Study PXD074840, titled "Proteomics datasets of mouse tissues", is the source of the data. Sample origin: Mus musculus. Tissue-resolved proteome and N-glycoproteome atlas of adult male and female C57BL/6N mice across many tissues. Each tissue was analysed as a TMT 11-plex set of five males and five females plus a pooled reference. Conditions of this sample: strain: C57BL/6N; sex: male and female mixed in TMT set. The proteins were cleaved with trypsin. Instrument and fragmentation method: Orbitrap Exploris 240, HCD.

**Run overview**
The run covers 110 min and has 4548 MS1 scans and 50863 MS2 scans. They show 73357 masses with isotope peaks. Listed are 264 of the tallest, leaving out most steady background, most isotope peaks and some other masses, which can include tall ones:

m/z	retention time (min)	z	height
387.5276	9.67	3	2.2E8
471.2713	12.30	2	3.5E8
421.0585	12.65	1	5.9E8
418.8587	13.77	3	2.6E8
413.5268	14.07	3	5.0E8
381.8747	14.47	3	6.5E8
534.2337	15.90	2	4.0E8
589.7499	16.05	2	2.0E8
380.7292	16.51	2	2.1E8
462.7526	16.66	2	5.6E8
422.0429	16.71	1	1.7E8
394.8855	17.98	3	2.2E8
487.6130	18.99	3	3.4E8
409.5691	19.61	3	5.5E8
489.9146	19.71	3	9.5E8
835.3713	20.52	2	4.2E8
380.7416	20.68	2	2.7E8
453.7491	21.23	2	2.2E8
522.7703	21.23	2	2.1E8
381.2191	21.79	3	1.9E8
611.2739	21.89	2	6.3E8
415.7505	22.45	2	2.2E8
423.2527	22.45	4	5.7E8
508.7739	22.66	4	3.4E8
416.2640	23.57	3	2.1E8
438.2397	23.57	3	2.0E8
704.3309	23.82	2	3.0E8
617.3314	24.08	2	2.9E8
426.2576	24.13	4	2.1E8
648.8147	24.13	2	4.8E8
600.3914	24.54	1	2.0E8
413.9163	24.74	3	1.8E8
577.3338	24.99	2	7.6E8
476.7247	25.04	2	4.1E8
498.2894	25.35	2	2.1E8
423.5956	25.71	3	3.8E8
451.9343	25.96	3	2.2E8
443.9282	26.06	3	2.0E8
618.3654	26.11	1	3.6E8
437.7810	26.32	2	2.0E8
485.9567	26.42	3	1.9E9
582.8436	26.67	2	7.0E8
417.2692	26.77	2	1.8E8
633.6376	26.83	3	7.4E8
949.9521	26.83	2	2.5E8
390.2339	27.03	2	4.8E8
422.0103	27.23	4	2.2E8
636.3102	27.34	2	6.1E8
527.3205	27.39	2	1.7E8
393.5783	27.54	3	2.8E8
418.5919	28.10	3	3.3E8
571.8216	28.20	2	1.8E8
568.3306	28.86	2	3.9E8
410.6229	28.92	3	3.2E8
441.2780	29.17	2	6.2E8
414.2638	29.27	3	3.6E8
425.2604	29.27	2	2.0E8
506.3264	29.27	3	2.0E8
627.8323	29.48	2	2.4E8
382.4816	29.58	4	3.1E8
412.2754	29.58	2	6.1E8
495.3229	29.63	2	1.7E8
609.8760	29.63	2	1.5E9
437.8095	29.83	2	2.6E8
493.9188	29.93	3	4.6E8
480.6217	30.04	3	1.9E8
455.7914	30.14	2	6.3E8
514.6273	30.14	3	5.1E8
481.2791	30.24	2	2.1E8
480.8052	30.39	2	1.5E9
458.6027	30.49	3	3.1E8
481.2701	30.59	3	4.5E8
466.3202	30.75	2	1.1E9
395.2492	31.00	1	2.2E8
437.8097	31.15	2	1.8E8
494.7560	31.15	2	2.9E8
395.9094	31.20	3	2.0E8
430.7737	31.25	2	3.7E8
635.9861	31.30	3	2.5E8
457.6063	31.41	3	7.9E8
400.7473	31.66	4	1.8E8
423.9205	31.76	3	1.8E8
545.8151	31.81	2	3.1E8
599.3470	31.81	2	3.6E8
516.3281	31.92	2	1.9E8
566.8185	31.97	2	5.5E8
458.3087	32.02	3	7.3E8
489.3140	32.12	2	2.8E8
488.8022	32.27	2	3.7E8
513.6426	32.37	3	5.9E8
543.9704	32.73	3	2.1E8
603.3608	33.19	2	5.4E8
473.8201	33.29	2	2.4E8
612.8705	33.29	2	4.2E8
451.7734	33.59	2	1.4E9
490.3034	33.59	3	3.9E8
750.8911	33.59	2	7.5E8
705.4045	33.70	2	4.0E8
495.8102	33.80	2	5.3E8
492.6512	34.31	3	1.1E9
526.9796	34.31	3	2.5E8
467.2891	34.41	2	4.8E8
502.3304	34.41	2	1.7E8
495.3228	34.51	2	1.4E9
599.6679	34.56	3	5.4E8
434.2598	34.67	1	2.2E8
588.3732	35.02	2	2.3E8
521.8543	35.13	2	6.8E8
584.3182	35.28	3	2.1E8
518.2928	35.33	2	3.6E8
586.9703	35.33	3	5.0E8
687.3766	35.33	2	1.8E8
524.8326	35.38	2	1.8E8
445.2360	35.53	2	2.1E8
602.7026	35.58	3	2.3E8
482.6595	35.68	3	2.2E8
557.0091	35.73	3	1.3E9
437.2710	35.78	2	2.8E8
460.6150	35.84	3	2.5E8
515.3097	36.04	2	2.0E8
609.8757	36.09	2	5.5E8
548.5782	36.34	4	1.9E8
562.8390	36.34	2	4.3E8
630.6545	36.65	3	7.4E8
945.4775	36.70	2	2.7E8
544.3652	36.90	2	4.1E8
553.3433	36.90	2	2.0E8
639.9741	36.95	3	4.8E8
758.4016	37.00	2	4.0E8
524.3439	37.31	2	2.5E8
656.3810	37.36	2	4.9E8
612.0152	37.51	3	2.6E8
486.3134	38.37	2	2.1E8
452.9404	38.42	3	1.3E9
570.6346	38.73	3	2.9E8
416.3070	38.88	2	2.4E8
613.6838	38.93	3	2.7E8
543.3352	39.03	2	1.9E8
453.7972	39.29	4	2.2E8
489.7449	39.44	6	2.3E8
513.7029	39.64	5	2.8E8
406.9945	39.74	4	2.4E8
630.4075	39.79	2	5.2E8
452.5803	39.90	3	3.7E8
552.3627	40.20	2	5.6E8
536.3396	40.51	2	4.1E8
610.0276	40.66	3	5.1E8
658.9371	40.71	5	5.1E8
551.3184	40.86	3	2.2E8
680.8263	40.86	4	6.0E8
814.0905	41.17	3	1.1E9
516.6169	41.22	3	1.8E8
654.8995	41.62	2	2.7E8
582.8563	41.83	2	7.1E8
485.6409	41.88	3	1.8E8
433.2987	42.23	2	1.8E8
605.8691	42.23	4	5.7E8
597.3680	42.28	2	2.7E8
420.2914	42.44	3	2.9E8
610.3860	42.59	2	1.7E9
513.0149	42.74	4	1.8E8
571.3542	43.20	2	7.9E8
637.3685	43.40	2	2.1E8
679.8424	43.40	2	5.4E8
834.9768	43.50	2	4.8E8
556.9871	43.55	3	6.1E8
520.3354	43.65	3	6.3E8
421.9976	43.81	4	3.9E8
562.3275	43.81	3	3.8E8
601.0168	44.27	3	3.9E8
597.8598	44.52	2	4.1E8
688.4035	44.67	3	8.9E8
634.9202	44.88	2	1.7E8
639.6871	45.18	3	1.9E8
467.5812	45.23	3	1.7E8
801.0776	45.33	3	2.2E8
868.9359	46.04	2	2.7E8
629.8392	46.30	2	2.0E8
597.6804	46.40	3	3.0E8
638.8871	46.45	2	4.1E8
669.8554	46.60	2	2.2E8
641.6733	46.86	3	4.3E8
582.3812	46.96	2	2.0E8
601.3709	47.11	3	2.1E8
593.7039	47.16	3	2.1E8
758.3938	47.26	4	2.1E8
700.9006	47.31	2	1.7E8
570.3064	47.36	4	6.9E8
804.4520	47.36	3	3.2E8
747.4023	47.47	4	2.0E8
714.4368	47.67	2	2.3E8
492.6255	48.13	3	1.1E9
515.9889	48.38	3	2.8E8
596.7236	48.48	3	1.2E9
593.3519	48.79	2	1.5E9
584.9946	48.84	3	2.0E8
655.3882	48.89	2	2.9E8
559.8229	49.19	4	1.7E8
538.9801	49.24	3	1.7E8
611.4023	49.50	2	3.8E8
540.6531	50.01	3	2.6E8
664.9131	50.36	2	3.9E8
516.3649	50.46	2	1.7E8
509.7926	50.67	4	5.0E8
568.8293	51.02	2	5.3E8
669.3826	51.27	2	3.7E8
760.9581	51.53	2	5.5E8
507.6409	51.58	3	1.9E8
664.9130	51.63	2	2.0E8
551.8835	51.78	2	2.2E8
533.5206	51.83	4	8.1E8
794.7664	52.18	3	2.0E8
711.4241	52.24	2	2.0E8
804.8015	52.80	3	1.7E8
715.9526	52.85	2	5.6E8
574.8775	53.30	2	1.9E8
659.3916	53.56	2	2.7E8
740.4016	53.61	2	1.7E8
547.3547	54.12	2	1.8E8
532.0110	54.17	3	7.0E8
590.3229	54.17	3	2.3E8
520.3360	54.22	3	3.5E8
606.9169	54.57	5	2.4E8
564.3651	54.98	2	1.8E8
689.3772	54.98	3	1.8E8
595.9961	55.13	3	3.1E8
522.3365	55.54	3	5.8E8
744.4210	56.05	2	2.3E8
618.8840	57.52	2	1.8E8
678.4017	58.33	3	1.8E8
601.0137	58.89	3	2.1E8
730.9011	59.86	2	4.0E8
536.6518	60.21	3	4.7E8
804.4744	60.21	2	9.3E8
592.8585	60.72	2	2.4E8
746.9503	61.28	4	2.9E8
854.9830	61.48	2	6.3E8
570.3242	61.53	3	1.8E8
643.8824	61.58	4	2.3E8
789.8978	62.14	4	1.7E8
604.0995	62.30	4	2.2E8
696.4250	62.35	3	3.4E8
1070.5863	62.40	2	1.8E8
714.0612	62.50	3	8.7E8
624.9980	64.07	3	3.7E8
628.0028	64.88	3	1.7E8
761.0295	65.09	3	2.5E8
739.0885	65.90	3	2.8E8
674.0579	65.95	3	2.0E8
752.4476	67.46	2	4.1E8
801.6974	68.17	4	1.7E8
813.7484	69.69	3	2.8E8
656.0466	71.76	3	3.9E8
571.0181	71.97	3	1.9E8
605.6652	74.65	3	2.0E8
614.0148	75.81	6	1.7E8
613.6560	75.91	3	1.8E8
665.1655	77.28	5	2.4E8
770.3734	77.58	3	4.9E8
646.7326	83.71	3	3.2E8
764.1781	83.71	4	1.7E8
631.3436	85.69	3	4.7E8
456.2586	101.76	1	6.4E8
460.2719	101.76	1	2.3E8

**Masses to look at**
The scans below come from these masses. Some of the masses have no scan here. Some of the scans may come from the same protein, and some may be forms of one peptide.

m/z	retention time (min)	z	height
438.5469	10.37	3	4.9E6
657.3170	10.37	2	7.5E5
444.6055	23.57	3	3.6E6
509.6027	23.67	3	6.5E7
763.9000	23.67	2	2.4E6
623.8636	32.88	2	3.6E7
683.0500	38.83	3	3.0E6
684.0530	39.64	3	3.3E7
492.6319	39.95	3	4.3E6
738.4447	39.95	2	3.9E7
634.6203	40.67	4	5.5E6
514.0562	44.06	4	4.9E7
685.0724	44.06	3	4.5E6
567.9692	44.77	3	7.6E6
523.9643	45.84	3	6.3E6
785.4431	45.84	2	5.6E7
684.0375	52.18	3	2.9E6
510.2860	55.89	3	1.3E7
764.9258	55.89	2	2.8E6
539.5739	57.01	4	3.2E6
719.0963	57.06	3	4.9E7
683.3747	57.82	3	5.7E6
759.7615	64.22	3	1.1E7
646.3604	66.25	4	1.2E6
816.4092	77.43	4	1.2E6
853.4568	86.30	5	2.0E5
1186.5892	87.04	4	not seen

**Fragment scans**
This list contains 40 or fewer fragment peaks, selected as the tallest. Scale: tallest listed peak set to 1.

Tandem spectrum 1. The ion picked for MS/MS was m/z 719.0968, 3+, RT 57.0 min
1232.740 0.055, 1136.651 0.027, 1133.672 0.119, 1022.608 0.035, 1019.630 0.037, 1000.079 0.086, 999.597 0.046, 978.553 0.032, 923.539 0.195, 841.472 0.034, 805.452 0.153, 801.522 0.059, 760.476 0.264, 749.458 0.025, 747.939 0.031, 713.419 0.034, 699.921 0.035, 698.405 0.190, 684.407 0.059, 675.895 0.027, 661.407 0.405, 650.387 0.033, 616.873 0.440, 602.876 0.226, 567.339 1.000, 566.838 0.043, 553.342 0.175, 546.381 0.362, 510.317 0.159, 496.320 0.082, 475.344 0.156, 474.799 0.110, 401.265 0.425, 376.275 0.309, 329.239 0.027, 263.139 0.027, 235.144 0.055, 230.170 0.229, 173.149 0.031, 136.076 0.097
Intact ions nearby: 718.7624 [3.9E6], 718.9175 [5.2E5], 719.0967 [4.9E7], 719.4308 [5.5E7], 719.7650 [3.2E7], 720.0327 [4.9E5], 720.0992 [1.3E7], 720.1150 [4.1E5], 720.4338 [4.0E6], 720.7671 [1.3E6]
Leading candidate: (+229.16)-VK(+229.16)DFANVYVDAVK(+229.16) (99%)
From: Apolipoprotein A-I (Apoa1, Q00623)
Peak annotations:
mz,ion
136.076,imm(Y)
230.170,cleaved tag
235.144,internal-VY-CO
263.139,internal-VY
329.239,b1
376.275,y1
401.265,b3^2+
474.799,b4^2+
475.344,y2
510.317,b5^2+
546.381,y3
567.339,b6^2+
616.873,b7^2+
661.407,y4
698.405,b8^2+
713.419,p-NH3^3+
747.939,b9^2+
760.476,y5
801.522,b3
805.452,b10^2+
923.539,y6
1019.630,b5
1022.608,y7
1133.672,b6
1136.651,y8
1232.740,b7

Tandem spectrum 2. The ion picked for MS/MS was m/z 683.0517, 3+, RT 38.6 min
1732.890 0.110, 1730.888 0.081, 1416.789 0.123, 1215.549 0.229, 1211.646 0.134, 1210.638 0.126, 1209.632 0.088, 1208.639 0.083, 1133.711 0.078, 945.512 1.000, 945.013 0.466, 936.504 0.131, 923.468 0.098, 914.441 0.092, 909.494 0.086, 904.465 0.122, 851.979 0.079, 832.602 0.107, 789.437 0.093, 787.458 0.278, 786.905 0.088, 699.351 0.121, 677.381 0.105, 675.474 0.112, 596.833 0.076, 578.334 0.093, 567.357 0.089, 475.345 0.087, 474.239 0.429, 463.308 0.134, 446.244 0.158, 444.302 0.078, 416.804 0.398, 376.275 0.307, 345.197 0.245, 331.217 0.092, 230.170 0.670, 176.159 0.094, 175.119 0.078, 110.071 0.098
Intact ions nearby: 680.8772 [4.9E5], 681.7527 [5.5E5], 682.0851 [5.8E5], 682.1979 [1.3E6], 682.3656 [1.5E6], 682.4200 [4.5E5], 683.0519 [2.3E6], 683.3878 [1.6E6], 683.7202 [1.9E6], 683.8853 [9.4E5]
Leading candidate: (+229.16)-DEPQSQWDK(+229.16)VK(+229.16) (99%)
From: Apolipoprotein A-I (Apoa1, Q00623)
Peak annotations:
mz,ion
230.170,cleaved tag
345.197,b1
376.275,y1
416.804,y3^2+
446.244,a2
474.239,b2
475.345,y2
567.357,y5^2+
677.381,p-NH3^3+
699.351,b4
786.905,b9^2+
787.458,y9^2+
832.602,y3
851.979,y10^2+
914.441,b6
1133.711,y5
1215.549,b8

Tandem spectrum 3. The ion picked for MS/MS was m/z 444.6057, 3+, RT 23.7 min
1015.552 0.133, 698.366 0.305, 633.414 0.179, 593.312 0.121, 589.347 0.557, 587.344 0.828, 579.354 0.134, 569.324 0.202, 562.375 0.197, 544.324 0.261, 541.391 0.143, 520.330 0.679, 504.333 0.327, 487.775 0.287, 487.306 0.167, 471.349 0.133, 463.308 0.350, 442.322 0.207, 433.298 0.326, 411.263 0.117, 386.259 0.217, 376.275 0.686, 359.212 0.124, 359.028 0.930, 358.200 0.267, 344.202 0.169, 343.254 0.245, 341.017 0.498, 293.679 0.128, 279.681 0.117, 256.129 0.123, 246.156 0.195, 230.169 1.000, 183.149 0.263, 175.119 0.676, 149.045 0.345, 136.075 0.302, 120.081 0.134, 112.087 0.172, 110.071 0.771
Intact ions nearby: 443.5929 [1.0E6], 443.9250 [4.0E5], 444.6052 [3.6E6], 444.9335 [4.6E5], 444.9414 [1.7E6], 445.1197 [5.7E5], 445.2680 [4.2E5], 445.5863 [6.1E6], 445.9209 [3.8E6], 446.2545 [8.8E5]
Leading candidate: (+229.16)-RAEELQK(+229.16) (80%)
Peak annotations:
mz,ion
112.087,imm(R-NH3)
230.169,cleaved tag
293.679,b3^2+
358.200,b4^2+
376.275,y1
487.306,y2-NH3
504.333,y2
569.324,b3-NH3
698.366,b4-NH3

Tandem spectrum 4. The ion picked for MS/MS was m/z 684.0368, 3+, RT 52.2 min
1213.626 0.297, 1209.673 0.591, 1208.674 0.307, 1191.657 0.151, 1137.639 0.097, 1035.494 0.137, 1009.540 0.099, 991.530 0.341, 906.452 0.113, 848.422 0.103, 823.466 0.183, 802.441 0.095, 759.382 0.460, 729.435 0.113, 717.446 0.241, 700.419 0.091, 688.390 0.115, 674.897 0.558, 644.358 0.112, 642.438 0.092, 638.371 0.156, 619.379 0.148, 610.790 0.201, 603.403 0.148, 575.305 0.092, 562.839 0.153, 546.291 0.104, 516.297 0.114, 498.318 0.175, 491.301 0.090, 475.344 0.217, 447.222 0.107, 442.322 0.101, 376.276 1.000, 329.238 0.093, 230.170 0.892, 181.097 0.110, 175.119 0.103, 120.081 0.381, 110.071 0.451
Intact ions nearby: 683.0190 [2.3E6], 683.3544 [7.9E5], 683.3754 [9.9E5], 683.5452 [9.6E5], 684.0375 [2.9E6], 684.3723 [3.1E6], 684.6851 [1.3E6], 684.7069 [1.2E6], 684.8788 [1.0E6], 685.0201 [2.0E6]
Leading candidate: (+229.16)-ASQQDFENALNQVK(+229.16) (99%)
From: Enoyl-CoA delta isomerase 2 (Eci2, Q9WUR2)
Peak annotations:
mz,ion
120.081,imm(F)
230.170,cleaved tag
376.276,y1
475.344,y2
516.297,b3
603.403,y3
644.358,b4
700.419,y4-NH3
717.446,y4
759.382,b5
906.452,b6
1035.494,b7

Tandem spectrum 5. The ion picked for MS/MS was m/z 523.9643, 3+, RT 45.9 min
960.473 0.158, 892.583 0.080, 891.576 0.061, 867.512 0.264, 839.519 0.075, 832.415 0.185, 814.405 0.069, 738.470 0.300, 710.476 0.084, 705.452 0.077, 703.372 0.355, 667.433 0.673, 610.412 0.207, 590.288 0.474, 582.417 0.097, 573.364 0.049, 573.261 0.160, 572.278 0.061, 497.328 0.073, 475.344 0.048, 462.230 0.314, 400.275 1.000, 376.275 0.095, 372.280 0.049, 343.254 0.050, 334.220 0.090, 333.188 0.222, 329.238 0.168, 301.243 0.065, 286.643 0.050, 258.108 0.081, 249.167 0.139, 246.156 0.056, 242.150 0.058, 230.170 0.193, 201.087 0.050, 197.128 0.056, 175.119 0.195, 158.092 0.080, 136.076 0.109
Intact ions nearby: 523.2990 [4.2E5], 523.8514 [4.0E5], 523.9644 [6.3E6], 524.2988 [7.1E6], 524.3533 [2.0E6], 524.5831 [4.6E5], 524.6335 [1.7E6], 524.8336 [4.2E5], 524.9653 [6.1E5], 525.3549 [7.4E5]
Leading candidate: (+229.16)-VAPLGAELQESAR (99%)
From: Apolipoprotein A-I (Apoa1, Q00623)
Peak annotations:
mz,ion
158.092,y1-NH3
175.119,y1
201.087,internal-AE
230.170,cleaved tag
242.150,internal-LQ
246.156,y2
258.108,internal-QE
286.643,y5-H2O^2+
301.243,a1
329.238,b1
333.188,y3
372.280,a2
400.275,b2
462.230,y4
497.328,b3
572.278,y5-H2O
573.261,y5-NH3
582.417,a4
590.288,y5
610.412,b4
667.433,b5
703.372,y6
710.476,a6
738.470,b6
814.405,y7-H2O
832.415,y7
839.519,a7
867.512,b7
960.473,y9

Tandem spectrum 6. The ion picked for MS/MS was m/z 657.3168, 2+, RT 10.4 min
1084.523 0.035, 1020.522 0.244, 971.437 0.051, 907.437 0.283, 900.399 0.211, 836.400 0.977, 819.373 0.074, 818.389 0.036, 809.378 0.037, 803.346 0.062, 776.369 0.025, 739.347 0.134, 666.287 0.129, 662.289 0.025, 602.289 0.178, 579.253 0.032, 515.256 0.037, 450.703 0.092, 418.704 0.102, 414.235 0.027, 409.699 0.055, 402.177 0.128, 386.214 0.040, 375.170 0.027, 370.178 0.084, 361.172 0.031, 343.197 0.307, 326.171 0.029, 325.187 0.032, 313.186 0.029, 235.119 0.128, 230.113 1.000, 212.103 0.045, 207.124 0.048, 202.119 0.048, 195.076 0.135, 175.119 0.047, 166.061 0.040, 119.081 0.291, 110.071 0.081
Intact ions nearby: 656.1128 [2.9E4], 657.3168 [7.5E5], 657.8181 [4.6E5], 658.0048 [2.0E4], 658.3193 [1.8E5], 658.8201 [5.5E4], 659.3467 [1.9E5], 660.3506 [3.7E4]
Leading candidate: TQLAPHSEQM(+15.99)R (99%)
From: Apolipoprotein A-I (Apoa1, Q00623)
Peak annotations:
mz,ion
110.071,imm(H)
175.119,y1
202.119,a2
207.124,internal-PH-CO
212.103,b2-H2O
230.113,b2
235.119,internal-PH
313.186,internal-QLA
325.187,b3-H2O
326.171,b3-NH3
343.197,b3
370.178,y6-CH4SO^2+
386.214,y3-CH4SO
402.177,y6^2+
414.235,b4
418.704,y7-CH4SO^2+
450.703,y7^2+
515.256,y4-CH4SO
579.253,y4
602.289,y5-CH4SO
666.287,y5
739.347,y6-CH4SO
803.346,y6
836.400,y7-CH4SO
900.399,y7
907.437,y8-CH4SO
971.437,y8
1020.522,y9-CH4SO
1084.523,y9

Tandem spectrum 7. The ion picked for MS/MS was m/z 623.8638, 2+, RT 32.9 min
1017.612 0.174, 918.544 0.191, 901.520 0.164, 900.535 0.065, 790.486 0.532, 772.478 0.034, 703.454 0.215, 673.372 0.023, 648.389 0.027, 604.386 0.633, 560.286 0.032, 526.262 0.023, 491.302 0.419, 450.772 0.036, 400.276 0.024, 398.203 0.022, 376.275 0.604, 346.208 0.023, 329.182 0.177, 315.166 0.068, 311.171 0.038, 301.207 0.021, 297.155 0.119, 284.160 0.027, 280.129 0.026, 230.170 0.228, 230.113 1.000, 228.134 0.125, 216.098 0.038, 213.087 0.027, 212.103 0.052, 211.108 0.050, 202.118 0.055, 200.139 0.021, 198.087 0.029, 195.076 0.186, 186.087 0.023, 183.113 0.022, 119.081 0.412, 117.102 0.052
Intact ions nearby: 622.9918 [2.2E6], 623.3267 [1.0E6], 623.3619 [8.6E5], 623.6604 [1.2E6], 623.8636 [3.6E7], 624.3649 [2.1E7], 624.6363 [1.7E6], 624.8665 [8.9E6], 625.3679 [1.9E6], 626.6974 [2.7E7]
Leading candidate: TQVQSVIDK(+229.16) (99%)
From: Apolipoprotein A-I (Apoa1, Q00623)
Peak annotations:
mz,ion
198.087,internal-QS-H2O
200.139,internal-QV-CO
202.118,a2
212.103,b2-H2O
213.087,b2-NH3
216.098,internal-QS
228.134,internal-QV
230.113,b2
230.170,cleaved tag
297.155,internal-VQS-H2O
311.171,b3-H2O
315.166,internal-VQS
329.182,b3
376.275,y1
450.772,y6-H2O^2+
491.302,y2
526.262,b5-H2O
604.386,y3
703.454,y4
772.478,y5-H2O
790.486,y5
900.535,y6-H2O
901.520,y6-NH3
918.544,y6
1017.612,y7

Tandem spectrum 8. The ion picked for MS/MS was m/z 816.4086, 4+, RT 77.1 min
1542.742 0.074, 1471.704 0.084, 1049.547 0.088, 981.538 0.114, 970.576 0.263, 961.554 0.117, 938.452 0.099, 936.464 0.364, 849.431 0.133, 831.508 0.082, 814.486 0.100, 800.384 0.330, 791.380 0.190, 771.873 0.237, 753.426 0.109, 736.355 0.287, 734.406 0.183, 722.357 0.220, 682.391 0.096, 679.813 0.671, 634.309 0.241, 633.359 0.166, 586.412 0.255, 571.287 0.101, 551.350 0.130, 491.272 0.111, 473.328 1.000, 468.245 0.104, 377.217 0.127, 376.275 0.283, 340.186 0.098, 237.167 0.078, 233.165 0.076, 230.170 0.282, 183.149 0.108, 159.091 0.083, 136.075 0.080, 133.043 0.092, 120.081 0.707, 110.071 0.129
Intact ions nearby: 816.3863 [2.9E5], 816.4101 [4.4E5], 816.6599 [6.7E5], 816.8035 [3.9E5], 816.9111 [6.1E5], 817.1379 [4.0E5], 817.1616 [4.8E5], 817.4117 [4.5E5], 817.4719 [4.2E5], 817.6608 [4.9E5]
Leading candidate: (+229.16)-AIHMALDC(+57.02)C(+57.02)GIAGPLEQFISDTC(+57.02)PK(+229.16) (99%)
From: CD9 antigen (Cd9, P40240)
Peak annotations:
mz,ion
110.071,imm(H)
120.081,imm(F)
133.043,imm(C(cam))
230.170,cleaved tag
237.167,y2^2+
340.186,internal-PLE
376.275,y1
377.217,b5^2+
468.245,internal-PLEQ
473.328,y2
491.272,b7^2+
551.350,b3
571.287,b8^2+
633.359,y3
679.813,b10^2+
682.391,b4
734.406,y4
736.355,b11^2+
753.426,b5
771.873,b12^2+
791.380,b13-H2O^2+
800.384,b13^2+
849.431,y5
936.464,y6
981.538,b7
1049.547,y7
1471.704,b11
1542.742,b12

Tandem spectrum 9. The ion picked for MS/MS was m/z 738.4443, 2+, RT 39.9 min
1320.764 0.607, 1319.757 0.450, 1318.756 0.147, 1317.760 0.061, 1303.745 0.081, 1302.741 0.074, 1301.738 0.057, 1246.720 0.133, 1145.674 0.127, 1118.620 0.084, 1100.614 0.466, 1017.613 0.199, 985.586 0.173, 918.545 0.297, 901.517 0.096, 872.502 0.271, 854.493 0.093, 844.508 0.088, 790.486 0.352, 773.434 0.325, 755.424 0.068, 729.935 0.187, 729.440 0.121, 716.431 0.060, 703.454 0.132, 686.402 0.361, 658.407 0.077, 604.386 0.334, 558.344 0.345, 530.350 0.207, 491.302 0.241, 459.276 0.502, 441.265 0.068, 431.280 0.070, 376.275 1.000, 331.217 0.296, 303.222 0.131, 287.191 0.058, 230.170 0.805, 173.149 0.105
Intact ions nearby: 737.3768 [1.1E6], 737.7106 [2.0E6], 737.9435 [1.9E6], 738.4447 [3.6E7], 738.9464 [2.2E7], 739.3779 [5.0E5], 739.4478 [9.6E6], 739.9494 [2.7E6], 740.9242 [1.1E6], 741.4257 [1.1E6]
Relative to scan 7, the neutral mass is about 229.16 Da heavier. Recurring here: scan 7's y1, y2, y3, y4, y5, y6 and y7. Shifted by that mass: scan 7's b2 to 459.276, b3 to 558.344.
Leading candidate: (+229.16)-TQVQSVIDK(+229.16) (99%)
From: Apolipoprotein A-I (Apoa1, Q00623)
Peak annotations:
mz,ion
230.170,cleaved tag
303.222,a1
331.217,b1
376.275,y1
431.280,a2
441.265,b2-H2O
459.276,b2
491.302,y2
530.350,a3
558.344,b3
604.386,y3
658.407,a4
686.402,b4
703.454,y4
729.440,p-H2O^2+
729.935,p-NH3^2+
755.424,b5-H2O
773.434,b5
790.486,y5
844.508,a6
854.493,b6-H2O
872.502,b6
901.517,y6-NH3
918.545,y6
985.586,b7
1017.613,y7
1100.614,b8
1145.674,y8

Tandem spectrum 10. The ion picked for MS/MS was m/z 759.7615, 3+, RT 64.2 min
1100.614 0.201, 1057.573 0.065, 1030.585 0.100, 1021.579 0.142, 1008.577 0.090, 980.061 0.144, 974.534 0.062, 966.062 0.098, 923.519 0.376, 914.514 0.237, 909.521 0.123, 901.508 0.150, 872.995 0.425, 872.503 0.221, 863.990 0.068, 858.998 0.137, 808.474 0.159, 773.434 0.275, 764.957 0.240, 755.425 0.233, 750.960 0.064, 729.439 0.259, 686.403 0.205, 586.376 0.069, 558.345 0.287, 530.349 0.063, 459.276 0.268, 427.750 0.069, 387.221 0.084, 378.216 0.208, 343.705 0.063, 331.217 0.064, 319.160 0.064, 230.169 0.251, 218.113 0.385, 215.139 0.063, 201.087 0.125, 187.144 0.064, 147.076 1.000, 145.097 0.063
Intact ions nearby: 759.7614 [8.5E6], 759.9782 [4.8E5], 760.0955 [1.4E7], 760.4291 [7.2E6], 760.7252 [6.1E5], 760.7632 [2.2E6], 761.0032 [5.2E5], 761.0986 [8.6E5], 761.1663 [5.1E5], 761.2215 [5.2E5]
Relative to scan 9, this peptide measures about 801.39 Da heavier. Shared peaks include scan 9's b1, b2, b3, b4, b5, b6 and b8.
Leading candidate: (+229.16)-TQVQSVIDK(+229.16)ASETLTAQ (99%)
From: Apolipoprotein A-I (Apoa1, Q00623)
Peak annotations:
mz,ion
147.076,y1
187.144,internal-TL-CO
201.087,y2-NH3
215.139,internal-TL
218.113,y2
230.169,cleaved tag
319.160,y3
331.217,b1
387.221,internal-TLTA
459.276,b2
530.349,a3
558.345,b3
586.376,internal-IDK(+229.16)
686.403,b4
729.439,b9^2+
755.425,b5-H2O
764.957,b10^2+
773.434,b5
808.474,b11^2+
863.990,b12-H2O^2+
872.503,b6
872.995,b12^2+
914.514,b13-H2O^2+
923.519,b13^2+
980.061,b14^2+
1021.579,b15-H2O^2+
1030.585,b15^2+
1100.614,b8

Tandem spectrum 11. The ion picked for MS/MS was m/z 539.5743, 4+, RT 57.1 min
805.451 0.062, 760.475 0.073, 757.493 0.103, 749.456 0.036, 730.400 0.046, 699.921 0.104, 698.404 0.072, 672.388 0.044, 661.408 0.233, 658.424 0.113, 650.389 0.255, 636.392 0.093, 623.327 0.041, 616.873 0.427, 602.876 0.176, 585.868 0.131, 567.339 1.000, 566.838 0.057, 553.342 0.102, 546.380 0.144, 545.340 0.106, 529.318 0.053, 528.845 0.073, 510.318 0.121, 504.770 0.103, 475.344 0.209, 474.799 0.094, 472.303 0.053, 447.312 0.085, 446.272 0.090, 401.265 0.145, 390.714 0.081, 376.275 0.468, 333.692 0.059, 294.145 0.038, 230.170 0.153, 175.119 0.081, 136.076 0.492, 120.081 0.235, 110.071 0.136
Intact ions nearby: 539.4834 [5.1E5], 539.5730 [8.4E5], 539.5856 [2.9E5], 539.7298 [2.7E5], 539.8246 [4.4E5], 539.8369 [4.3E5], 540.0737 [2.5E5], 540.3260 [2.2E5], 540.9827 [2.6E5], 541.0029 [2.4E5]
Same neutral mass as scan 1, in a different charge state and at about the same time. Recurring here: that scan's b7^2+, b8^2+, b10^2+, y1, y2, y3, y4 and y5.
Leading candidate: (+229.16)-VK(+229.16)DFANVYVDAVK(+229.16) (99%)
From: Apolipoprotein A-I (Apoa1, Q00623)
Peak annotations:
mz,ion
120.081,imm(F)
136.076,imm(Y)
230.170,cleaved tag
376.275,y1
401.265,b3^2+
474.799,b4^2+
475.344,y2
510.318,b5^2+
546.380,y3
567.339,b6^2+
616.873,b7^2+
661.408,y4
698.404,b8^2+
760.475,y5
805.451,b10^2+

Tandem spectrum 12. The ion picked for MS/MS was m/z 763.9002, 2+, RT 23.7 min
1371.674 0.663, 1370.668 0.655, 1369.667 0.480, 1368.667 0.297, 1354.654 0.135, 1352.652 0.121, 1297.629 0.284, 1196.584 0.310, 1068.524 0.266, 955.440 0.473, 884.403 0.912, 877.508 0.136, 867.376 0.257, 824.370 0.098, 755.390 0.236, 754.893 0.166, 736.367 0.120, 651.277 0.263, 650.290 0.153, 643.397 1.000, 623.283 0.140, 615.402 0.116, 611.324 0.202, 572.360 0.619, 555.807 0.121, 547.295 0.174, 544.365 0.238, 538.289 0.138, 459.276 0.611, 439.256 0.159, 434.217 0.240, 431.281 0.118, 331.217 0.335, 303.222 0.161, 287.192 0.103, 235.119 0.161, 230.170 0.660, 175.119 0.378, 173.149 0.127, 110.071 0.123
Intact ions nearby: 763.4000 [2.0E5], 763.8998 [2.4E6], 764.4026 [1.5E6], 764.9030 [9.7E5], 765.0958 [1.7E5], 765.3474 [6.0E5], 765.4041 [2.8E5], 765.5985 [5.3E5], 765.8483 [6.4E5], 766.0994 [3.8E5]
Leading candidate: (+229.16)-TQLAPHSEQMR (99%)
From: Apolipoprotein A-I (Apoa1, Q00623)
Peak annotations:
mz,ion
110.071,imm(H)
175.119,y1
230.170,cleaved tag
235.119,internal-PH
303.222,a1
331.217,b1
431.281,a2
434.217,y3
439.256,b6^2+
459.276,b2
538.289,b8-H2O^2+
544.365,a3
547.295,b8^2+
572.360,b3
611.324,b9^2+
615.402,a4
643.397,b4
650.290,y5
754.893,p-H2O^2+
755.390,p-NH3^2+
867.376,y7-NH3
877.508,b6
884.403,y7
955.440,y8
1068.524,y9
1196.584,y10

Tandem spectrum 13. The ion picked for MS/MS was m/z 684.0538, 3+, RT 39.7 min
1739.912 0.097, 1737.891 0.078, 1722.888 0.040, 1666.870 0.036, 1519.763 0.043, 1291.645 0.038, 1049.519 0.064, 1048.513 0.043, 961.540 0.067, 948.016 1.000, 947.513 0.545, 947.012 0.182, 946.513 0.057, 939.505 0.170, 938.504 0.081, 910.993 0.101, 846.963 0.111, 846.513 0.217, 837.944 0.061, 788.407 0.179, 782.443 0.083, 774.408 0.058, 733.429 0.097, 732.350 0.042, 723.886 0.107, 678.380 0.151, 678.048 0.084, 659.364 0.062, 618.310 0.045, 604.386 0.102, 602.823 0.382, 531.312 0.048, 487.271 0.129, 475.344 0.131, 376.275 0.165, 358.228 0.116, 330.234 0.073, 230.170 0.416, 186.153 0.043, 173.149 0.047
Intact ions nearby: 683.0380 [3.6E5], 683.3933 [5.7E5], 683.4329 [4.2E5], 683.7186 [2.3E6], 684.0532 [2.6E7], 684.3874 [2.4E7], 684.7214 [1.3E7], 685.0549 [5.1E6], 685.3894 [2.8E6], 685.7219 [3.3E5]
Leading candidate: (+229.16)-QEMNK(+229.16)DLEEVK(+229.16) (99%)
From: Apolipoprotein A-I (Apoa1, Q00623)
Peak annotations:
mz,ion
230.170,cleaved tag
330.234,a1
358.228,b1
376.275,y1
475.344,y2
487.271,b2
602.823,b6^2+
604.386,y3
618.310,b3
659.364,b7^2+
678.048,p-H2O^3+
678.380,p-NH3^3+
723.886,b8^2+
732.350,b4
733.429,y4
782.443,y9^2+
788.407,b9^2+
837.944,b10^2+
846.513,y5
846.963,y10^2+
961.540,y6

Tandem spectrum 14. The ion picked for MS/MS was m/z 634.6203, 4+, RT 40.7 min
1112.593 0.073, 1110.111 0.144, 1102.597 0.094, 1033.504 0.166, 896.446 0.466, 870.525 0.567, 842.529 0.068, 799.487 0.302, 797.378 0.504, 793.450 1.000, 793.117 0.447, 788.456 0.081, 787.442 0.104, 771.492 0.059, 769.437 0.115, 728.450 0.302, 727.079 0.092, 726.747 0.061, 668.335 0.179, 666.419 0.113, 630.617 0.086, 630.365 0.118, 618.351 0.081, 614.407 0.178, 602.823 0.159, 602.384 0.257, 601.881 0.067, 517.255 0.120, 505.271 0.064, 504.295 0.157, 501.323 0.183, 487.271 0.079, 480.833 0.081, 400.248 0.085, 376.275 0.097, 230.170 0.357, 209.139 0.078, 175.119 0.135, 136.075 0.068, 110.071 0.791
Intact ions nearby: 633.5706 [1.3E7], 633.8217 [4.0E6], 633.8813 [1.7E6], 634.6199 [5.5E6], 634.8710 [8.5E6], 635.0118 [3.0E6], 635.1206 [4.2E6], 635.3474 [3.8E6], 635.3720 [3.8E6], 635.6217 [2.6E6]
Against scan 13, this peptide measures about 485.31 Da heavier. Recurring here: that scan's b2, b6^2+ and y1.
Leading candidate: (+229.16)-QEMNK(+229.16)DLEEVK(+229.16)QK(+229.16) (90%)
From: Apolipoprotein A-I (Apoa1, Q00623)
Peak annotations:
mz,ion
230.170,cleaved tag
376.275,y1
480.833,y4^2+
487.271,b2
602.823,b6^2+
630.365,p-NH3^4+
630.617,p-NH3^4+ isotope
666.419,y7^2+
726.747,y12^3+
727.079,y12^3+ isotope
Likely interfering peptide: (+229.16)-GITINAAHVEYSTAAR/3 at m/z 635.01, with y1 175.119, b3 501.323, y5 505.271, b4 614.407, y6 668.335, b5 728.450, y7 797.378, b6 799.487, b7 870.525, y8 896.446, y9 1033.504

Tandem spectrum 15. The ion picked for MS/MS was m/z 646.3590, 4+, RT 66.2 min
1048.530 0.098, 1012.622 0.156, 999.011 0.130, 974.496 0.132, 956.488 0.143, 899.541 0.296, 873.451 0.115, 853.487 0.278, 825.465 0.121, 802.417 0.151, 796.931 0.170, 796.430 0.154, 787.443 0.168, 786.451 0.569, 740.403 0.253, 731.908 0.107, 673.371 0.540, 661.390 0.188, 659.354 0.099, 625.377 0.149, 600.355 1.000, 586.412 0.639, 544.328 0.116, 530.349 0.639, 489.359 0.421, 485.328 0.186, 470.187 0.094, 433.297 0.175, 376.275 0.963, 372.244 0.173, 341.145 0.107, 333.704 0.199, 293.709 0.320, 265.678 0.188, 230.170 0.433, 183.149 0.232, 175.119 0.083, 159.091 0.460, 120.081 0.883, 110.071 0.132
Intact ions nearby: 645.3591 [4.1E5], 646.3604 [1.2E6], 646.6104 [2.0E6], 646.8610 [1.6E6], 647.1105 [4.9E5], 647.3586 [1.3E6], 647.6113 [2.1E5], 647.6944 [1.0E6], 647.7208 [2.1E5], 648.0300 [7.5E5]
Leading candidate: (+229.16)-AAIDWFDGK(+229.16)EFSGNPIK(+229.16) (99%)
From: RNA-binding protein FUS (Fus, P56959)
Peak annotations:
mz,ion
120.081,imm(F)
159.091,imm(W)
230.170,cleaved tag
293.709,y3^2+
372.244,b2
376.275,y1
485.328,b3
489.359,y2
544.328,internal-GK(+229.16)E
586.412,y3
600.355,b4
659.354,internal-DGK(+229.16)E
731.908,b9^2+
796.430,b10^2+
796.931,b10^2+ isotope
825.465,y11^2+
999.011,b14^2+
1048.530,b7

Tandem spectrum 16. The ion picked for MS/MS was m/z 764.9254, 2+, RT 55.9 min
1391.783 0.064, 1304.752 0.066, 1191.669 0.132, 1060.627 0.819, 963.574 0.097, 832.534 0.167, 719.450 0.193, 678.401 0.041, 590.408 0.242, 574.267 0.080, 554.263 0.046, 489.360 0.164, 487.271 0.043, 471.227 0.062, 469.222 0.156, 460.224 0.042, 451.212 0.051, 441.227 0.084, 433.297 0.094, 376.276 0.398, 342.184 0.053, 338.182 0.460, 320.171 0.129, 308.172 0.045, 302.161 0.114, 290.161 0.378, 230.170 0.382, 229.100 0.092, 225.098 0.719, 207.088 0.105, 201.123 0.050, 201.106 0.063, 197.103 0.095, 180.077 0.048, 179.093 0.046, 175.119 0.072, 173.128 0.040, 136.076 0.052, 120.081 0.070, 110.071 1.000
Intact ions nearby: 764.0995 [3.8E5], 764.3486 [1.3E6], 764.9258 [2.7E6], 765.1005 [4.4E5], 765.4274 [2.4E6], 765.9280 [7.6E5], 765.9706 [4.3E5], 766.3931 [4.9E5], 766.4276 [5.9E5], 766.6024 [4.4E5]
Leading candidate: HSLMPMLETLK(+229.16) (99%)
From: Apolipoprotein A-I (Apoa1, Q00623)
Peak annotations:
mz,ion
110.071,imm(H)
173.128,internal-SL-CO
197.103,a2
201.106,internal-MP-CO
201.123,internal-SL
207.088,b2-H2O
225.098,b2
229.100,internal-MP
230.170,cleaved tag
320.171,b3-H2O
338.182,b3
342.184,internal-LMP
376.276,y1
441.227,a4
451.212,b4-H2O
469.222,b4
471.227,internal-PMLE
489.360,y2
590.408,y3
719.450,y4
832.534,y5
963.574,y6
1060.627,y7
1191.669,y8
1304.752,y9
1391.783,y10

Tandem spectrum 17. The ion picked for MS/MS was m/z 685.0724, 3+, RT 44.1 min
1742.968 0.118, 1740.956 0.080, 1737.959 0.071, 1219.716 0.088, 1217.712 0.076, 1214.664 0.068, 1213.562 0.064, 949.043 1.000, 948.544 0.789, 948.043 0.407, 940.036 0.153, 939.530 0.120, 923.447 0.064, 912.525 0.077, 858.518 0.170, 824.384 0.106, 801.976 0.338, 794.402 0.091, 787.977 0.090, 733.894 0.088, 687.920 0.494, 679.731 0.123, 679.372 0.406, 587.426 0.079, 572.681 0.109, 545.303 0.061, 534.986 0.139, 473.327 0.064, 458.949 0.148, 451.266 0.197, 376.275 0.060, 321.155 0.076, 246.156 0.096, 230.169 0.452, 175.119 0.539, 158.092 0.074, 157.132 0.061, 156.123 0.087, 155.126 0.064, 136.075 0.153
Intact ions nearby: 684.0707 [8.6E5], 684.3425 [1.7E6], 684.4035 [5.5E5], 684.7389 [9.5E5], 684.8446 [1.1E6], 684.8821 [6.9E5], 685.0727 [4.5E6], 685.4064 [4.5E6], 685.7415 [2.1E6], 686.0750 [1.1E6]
Leading candidate: (+229.16)-K(+229.16)WK(+229.16)EDVELYR (99%)
From: Apolipoprotein A-I (Apoa1, Q00623)
Peak annotations:
mz,ion
136.075,imm(Y)
158.092,y1-NH3
175.119,y1
230.169,cleaved tag
321.155,y2-NH3
451.266,y3
587.426,b1
679.372,y5
687.920,b5^2+
733.894,y9^2+
794.402,y6
801.976,b7^2+
858.518,b8^2+
923.447,y7

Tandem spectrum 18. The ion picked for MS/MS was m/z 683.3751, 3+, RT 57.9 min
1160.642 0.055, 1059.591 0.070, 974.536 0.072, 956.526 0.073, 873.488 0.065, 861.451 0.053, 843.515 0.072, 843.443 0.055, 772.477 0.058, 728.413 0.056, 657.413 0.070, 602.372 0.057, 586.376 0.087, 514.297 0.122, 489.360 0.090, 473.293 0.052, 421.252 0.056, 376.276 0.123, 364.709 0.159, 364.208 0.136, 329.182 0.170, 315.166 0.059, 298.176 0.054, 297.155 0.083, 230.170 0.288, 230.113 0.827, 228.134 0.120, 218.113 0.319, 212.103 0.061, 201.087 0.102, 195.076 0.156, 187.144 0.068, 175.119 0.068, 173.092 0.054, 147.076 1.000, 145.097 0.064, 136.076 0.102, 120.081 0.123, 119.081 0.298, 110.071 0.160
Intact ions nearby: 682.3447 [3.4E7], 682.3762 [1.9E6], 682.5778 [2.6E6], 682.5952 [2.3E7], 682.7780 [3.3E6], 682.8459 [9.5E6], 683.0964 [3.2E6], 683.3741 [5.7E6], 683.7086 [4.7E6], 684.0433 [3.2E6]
Relative to scan 10, the neutral mass is about 229.16 Da lighter. The peaks in common include scan 10's y1 and y2. Shifted by that mass: that scan's b2 to 230.113, b3 to 329.182.
Leading candidate: TQVQSVIDK(+229.16)ASETLTAQ (70%)
From: Apolipoprotein A-I (Apoa1, Q00623), if the peptide is right
Peak annotations:
mz,ion
145.097,internal-TA-CO
147.076,y1
173.092,internal-TA
201.087,y2-NH3
212.103,b2-H2O
218.113,y2
228.134,internal-QV
230.113,b2
230.170,cleaved tag
297.155,internal-VQS-H2O
315.166,internal-VQS
329.182,b3
473.293,internal-DK(+229.16)
586.376,internal-IDK(+229.16)
657.413,internal-IDK(+229.16)A
1160.642,y9-NH3

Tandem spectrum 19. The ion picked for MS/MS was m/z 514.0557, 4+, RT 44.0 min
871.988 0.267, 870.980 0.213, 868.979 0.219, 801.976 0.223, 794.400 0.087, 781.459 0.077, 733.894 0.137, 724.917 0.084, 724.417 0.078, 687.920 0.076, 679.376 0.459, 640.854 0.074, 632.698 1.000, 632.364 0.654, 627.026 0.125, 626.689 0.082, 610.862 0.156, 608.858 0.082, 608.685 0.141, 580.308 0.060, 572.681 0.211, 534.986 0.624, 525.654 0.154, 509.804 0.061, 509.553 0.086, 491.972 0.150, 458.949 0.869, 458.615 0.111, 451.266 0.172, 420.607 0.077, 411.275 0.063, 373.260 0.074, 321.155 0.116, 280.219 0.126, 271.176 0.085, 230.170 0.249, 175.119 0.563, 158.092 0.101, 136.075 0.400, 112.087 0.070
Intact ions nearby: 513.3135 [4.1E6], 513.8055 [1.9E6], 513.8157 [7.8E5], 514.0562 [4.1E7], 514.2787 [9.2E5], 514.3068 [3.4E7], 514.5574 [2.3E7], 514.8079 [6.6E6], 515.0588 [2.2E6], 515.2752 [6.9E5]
The same neutral mass as scan 17, at another charge and at about the same time. The peaks in common include scan 17's b5^2+, b7^2+, y1, y3, y5, y6 and y9^2+.
Leading candidate: (+229.16)-K(+229.16)WK(+229.16)EDVELYR (99%)
From: Apolipoprotein A-I (Apoa1, Q00623)
Peak annotations:
mz,ion
112.087,imm(R-NH3)
136.075,imm(Y)
158.092,y1-NH3
175.119,y1
230.170,cleaved tag
321.155,y2-NH3
420.607,b4^3+
451.266,y3
458.949,b5^3+
491.972,b6^3+
509.553,p-H2O^4+
509.804,p-NH3^4+
534.986,b7^3+
572.681,b8^3+
580.308,y4
640.854,y8^2+
679.376,y5
687.920,b5^2+
733.894,y9^2+
794.400,y6
801.976,b7^2+

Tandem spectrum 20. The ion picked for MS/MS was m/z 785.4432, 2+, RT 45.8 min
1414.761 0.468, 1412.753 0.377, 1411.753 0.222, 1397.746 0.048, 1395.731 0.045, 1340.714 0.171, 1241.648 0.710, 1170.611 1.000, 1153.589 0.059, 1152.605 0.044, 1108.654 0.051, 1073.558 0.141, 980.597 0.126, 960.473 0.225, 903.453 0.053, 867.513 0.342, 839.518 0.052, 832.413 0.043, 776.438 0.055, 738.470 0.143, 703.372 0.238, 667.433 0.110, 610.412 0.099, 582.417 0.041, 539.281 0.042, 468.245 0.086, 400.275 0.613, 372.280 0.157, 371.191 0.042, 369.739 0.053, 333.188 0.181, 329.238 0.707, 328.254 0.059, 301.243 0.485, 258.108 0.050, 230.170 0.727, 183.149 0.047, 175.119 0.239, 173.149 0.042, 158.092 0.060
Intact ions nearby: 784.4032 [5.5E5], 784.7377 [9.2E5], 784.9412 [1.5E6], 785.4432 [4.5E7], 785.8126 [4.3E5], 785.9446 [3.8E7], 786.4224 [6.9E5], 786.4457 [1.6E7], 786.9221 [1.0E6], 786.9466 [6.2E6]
The same neutral mass as scan 5, at another charge and at about the same time. Recurring here: scan 5's b5, b6, b7, y1, y3, y6, y7 and y9.
Leading candidate: (+229.16)-VAPLGAELQESAR (99%)
From: Apolipoprotein A-I (Apoa1, Q00623)
Peak annotations:
mz,ion
158.092,y1-NH3
175.119,y1
230.170,cleaved tag
258.108,internal-QE
301.243,a1
329.238,b1
333.188,y3
371.191,internal-ELQ
372.280,a2
400.275,b2
468.245,internal-PLGAE
582.417,a4
610.412,b4
667.433,b5
703.372,y6
738.470,b6
776.438,p-H2O^2+
832.413,y7
839.518,a7
867.513,b7
903.453,y8
960.473,y9
980.597,b8
1073.558,y10
1108.654,b9
1152.605,y11-H2O
1153.589,y11-NH3
1170.611,y11
1241.648,y12

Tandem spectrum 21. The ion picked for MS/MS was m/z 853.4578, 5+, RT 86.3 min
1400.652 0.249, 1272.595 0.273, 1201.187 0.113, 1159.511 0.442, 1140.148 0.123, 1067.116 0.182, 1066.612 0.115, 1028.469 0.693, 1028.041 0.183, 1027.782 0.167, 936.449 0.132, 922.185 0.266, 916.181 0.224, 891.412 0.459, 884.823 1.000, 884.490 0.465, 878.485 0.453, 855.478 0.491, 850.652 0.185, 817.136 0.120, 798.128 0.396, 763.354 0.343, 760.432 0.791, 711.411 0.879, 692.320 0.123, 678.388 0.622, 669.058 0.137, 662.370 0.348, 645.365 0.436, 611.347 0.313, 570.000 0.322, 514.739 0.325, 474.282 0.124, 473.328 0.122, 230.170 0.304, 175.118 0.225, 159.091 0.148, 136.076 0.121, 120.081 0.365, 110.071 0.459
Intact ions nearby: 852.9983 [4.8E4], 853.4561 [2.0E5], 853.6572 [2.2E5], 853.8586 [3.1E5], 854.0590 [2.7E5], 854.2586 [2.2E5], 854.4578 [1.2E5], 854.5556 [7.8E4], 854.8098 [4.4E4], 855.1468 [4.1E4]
Leading candidate: (+229.16)-FVADSK(+229.16)DK(+229.16)EPEVVFIGDSLVQLMHQC(+57.02)EIWR (99%)
From: Platelet-activating factor acetylhydrolase IB subunit alpha1 (Pafah1b3, Q61205)
Peak annotations:
mz,ion
110.071,imm(H)
120.081,imm(F)
159.091,imm(W)
175.118,y1
230.170,cleaved tag
474.282,y3
514.739,y7^2+
570.000,b9^3+
611.347,b7^2+
645.365,b11^3+
662.370,b4
678.388,b12^3+
692.320,y10-NH3^2+
711.411,b13^3+
760.432,b14^3+
763.354,y5
798.128,b15^3+
817.136,b16^3+
855.478,b17^3+
884.490,b18^3+
884.823,b18^3+ isotope
891.412,y6
922.185,b19^3+
936.449,y15^2+
1028.469,y7
1066.612,b13^2+
1067.116,b13^2+ isotope
1140.148,b14^2+
1159.511,y8
1272.595,y9
1400.652,y10

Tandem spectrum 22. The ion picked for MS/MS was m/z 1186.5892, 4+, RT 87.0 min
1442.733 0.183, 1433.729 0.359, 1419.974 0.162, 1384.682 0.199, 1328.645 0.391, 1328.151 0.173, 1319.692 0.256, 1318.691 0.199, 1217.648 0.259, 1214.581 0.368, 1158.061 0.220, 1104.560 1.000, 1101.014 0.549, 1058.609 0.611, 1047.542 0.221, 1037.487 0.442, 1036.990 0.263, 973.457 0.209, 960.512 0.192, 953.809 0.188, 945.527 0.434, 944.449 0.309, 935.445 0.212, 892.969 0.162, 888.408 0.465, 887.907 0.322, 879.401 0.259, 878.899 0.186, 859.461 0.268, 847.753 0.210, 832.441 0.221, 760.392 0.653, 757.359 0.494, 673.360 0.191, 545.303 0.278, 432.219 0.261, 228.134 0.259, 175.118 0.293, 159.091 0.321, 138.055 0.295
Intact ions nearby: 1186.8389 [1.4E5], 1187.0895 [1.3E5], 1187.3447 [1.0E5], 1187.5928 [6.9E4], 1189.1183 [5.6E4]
Leading candidate: (+229.16)-DSGRDYVSQFESSSLGQQLNLNLLENWDTLGSTVSQLQER (99%)
From: Apolipoprotein A-I (Apoa1, Q00623)
Peak annotations:
mz,ion
159.091,imm(W)
175.118,y1
228.134,internal-LN
432.219,y3
545.303,y4
673.360,y5
757.359,b11^2+
859.461,y7
878.899,b14-H2O^2+
879.401,b14-NH3^2+
887.907,b14^2+
888.408,b14^2+ isotope
935.445,b15-H2O^2+
944.449,b15^2+
960.512,y8
1036.990,b17^2+
1037.487,b17^2+ isotope
1047.542,y9
1101.014,b18^2+
1104.560,y10
1214.581,b20^2+
1217.648,y11
1318.691,y12
1319.692,y12 isotope
1328.151,b22^2+
1328.645,b22^2+ isotope
1384.682,b10
1433.729,y13

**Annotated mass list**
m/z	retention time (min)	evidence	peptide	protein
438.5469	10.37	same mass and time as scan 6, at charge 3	TQLAPHSEQM(+15.99)R	Apoa1
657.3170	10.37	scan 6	TQLAPHSEQM(+15.99)R	Apoa1
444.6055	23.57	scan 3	(+229.16)-RAEELQK(+229.16) (uncertain)	-
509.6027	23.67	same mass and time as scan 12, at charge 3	(+229.16)-TQLAPHSEQMR	Apoa1
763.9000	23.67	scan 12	(+229.16)-TQLAPHSEQMR	Apoa1
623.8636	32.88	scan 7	TQVQSVIDK(+229.16)	Apoa1
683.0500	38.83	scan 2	(+229.16)-DEPQSQWDK(+229.16)VK(+229.16)	Apoa1
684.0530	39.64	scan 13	(+229.16)-QEMNK(+229.16)DLEEVK(+229.16)	Apoa1
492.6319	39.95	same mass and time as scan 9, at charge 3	(+229.16)-TQVQSVIDK(+229.16)	Apoa1
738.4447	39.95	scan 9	(+229.16)-TQVQSVIDK(+229.16)	Apoa1
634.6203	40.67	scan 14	(+229.16)-QEMNK(+229.16)DLEEVK(+229.16)QK(+229.16)	Apoa1
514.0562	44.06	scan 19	(+229.16)-K(+229.16)WK(+229.16)EDVELYR	Apoa1
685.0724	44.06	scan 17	(+229.16)-K(+229.16)WK(+229.16)EDVELYR	Apoa1
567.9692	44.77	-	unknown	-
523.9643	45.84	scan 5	(+229.16)-VAPLGAELQESAR	Apoa1
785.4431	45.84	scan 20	(+229.16)-VAPLGAELQESAR	Apoa1
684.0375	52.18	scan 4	(+229.16)-ASQQDFENALNQVK(+229.16)	Eci2
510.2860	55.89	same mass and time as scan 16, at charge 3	HSLMPMLETLK(+229.16)	Apoa1
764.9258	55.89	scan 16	HSLMPMLETLK(+229.16)	Apoa1
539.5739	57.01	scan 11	(+229.16)-VK(+229.16)DFANVYVDAVK(+229.16)	Apoa1
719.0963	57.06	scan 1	(+229.16)-VK(+229.16)DFANVYVDAVK(+229.16)	Apoa1
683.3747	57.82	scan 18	TQVQSVIDK(+229.16)ASETLTAQ (uncertain)	Apoa1, if the peptide is right
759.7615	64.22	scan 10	(+229.16)-TQVQSVIDK(+229.16)ASETLTAQ	Apoa1
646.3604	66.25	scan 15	(+229.16)-AAIDWFDGK(+229.16)EFSGNPIK(+229.16)	Fus
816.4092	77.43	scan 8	(+229.16)-AIHMALDC(+57.02)C(+57.02)GIAGPLEQFISDTC(+57.02)PK(+229.16)	Cd9
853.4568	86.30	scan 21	(+229.16)-FVADSK(+229.16)DK(+229.16)EPEVVFIGDSLVQLMHQC(+57.02)EIWR	Pafah1b3
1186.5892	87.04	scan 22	(+229.16)-DSGRDYVSQFESSSLGQQLNLNLLENWDTLGSTVSQLQER	Apoa1

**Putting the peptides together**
- Scans 1, 2, 5, 6, 7, 9, 10, 11, 12, 13, 14, 16, 17, 19, 20 and 22: 11 peptides of Apolipoprotein A-I (Apoa1, Q00623). These scans cover residues 25-86, 107-119, 130-139, 142-154, 184-194 and 237-264 of its 264 residues. Scan 18 may belong here too.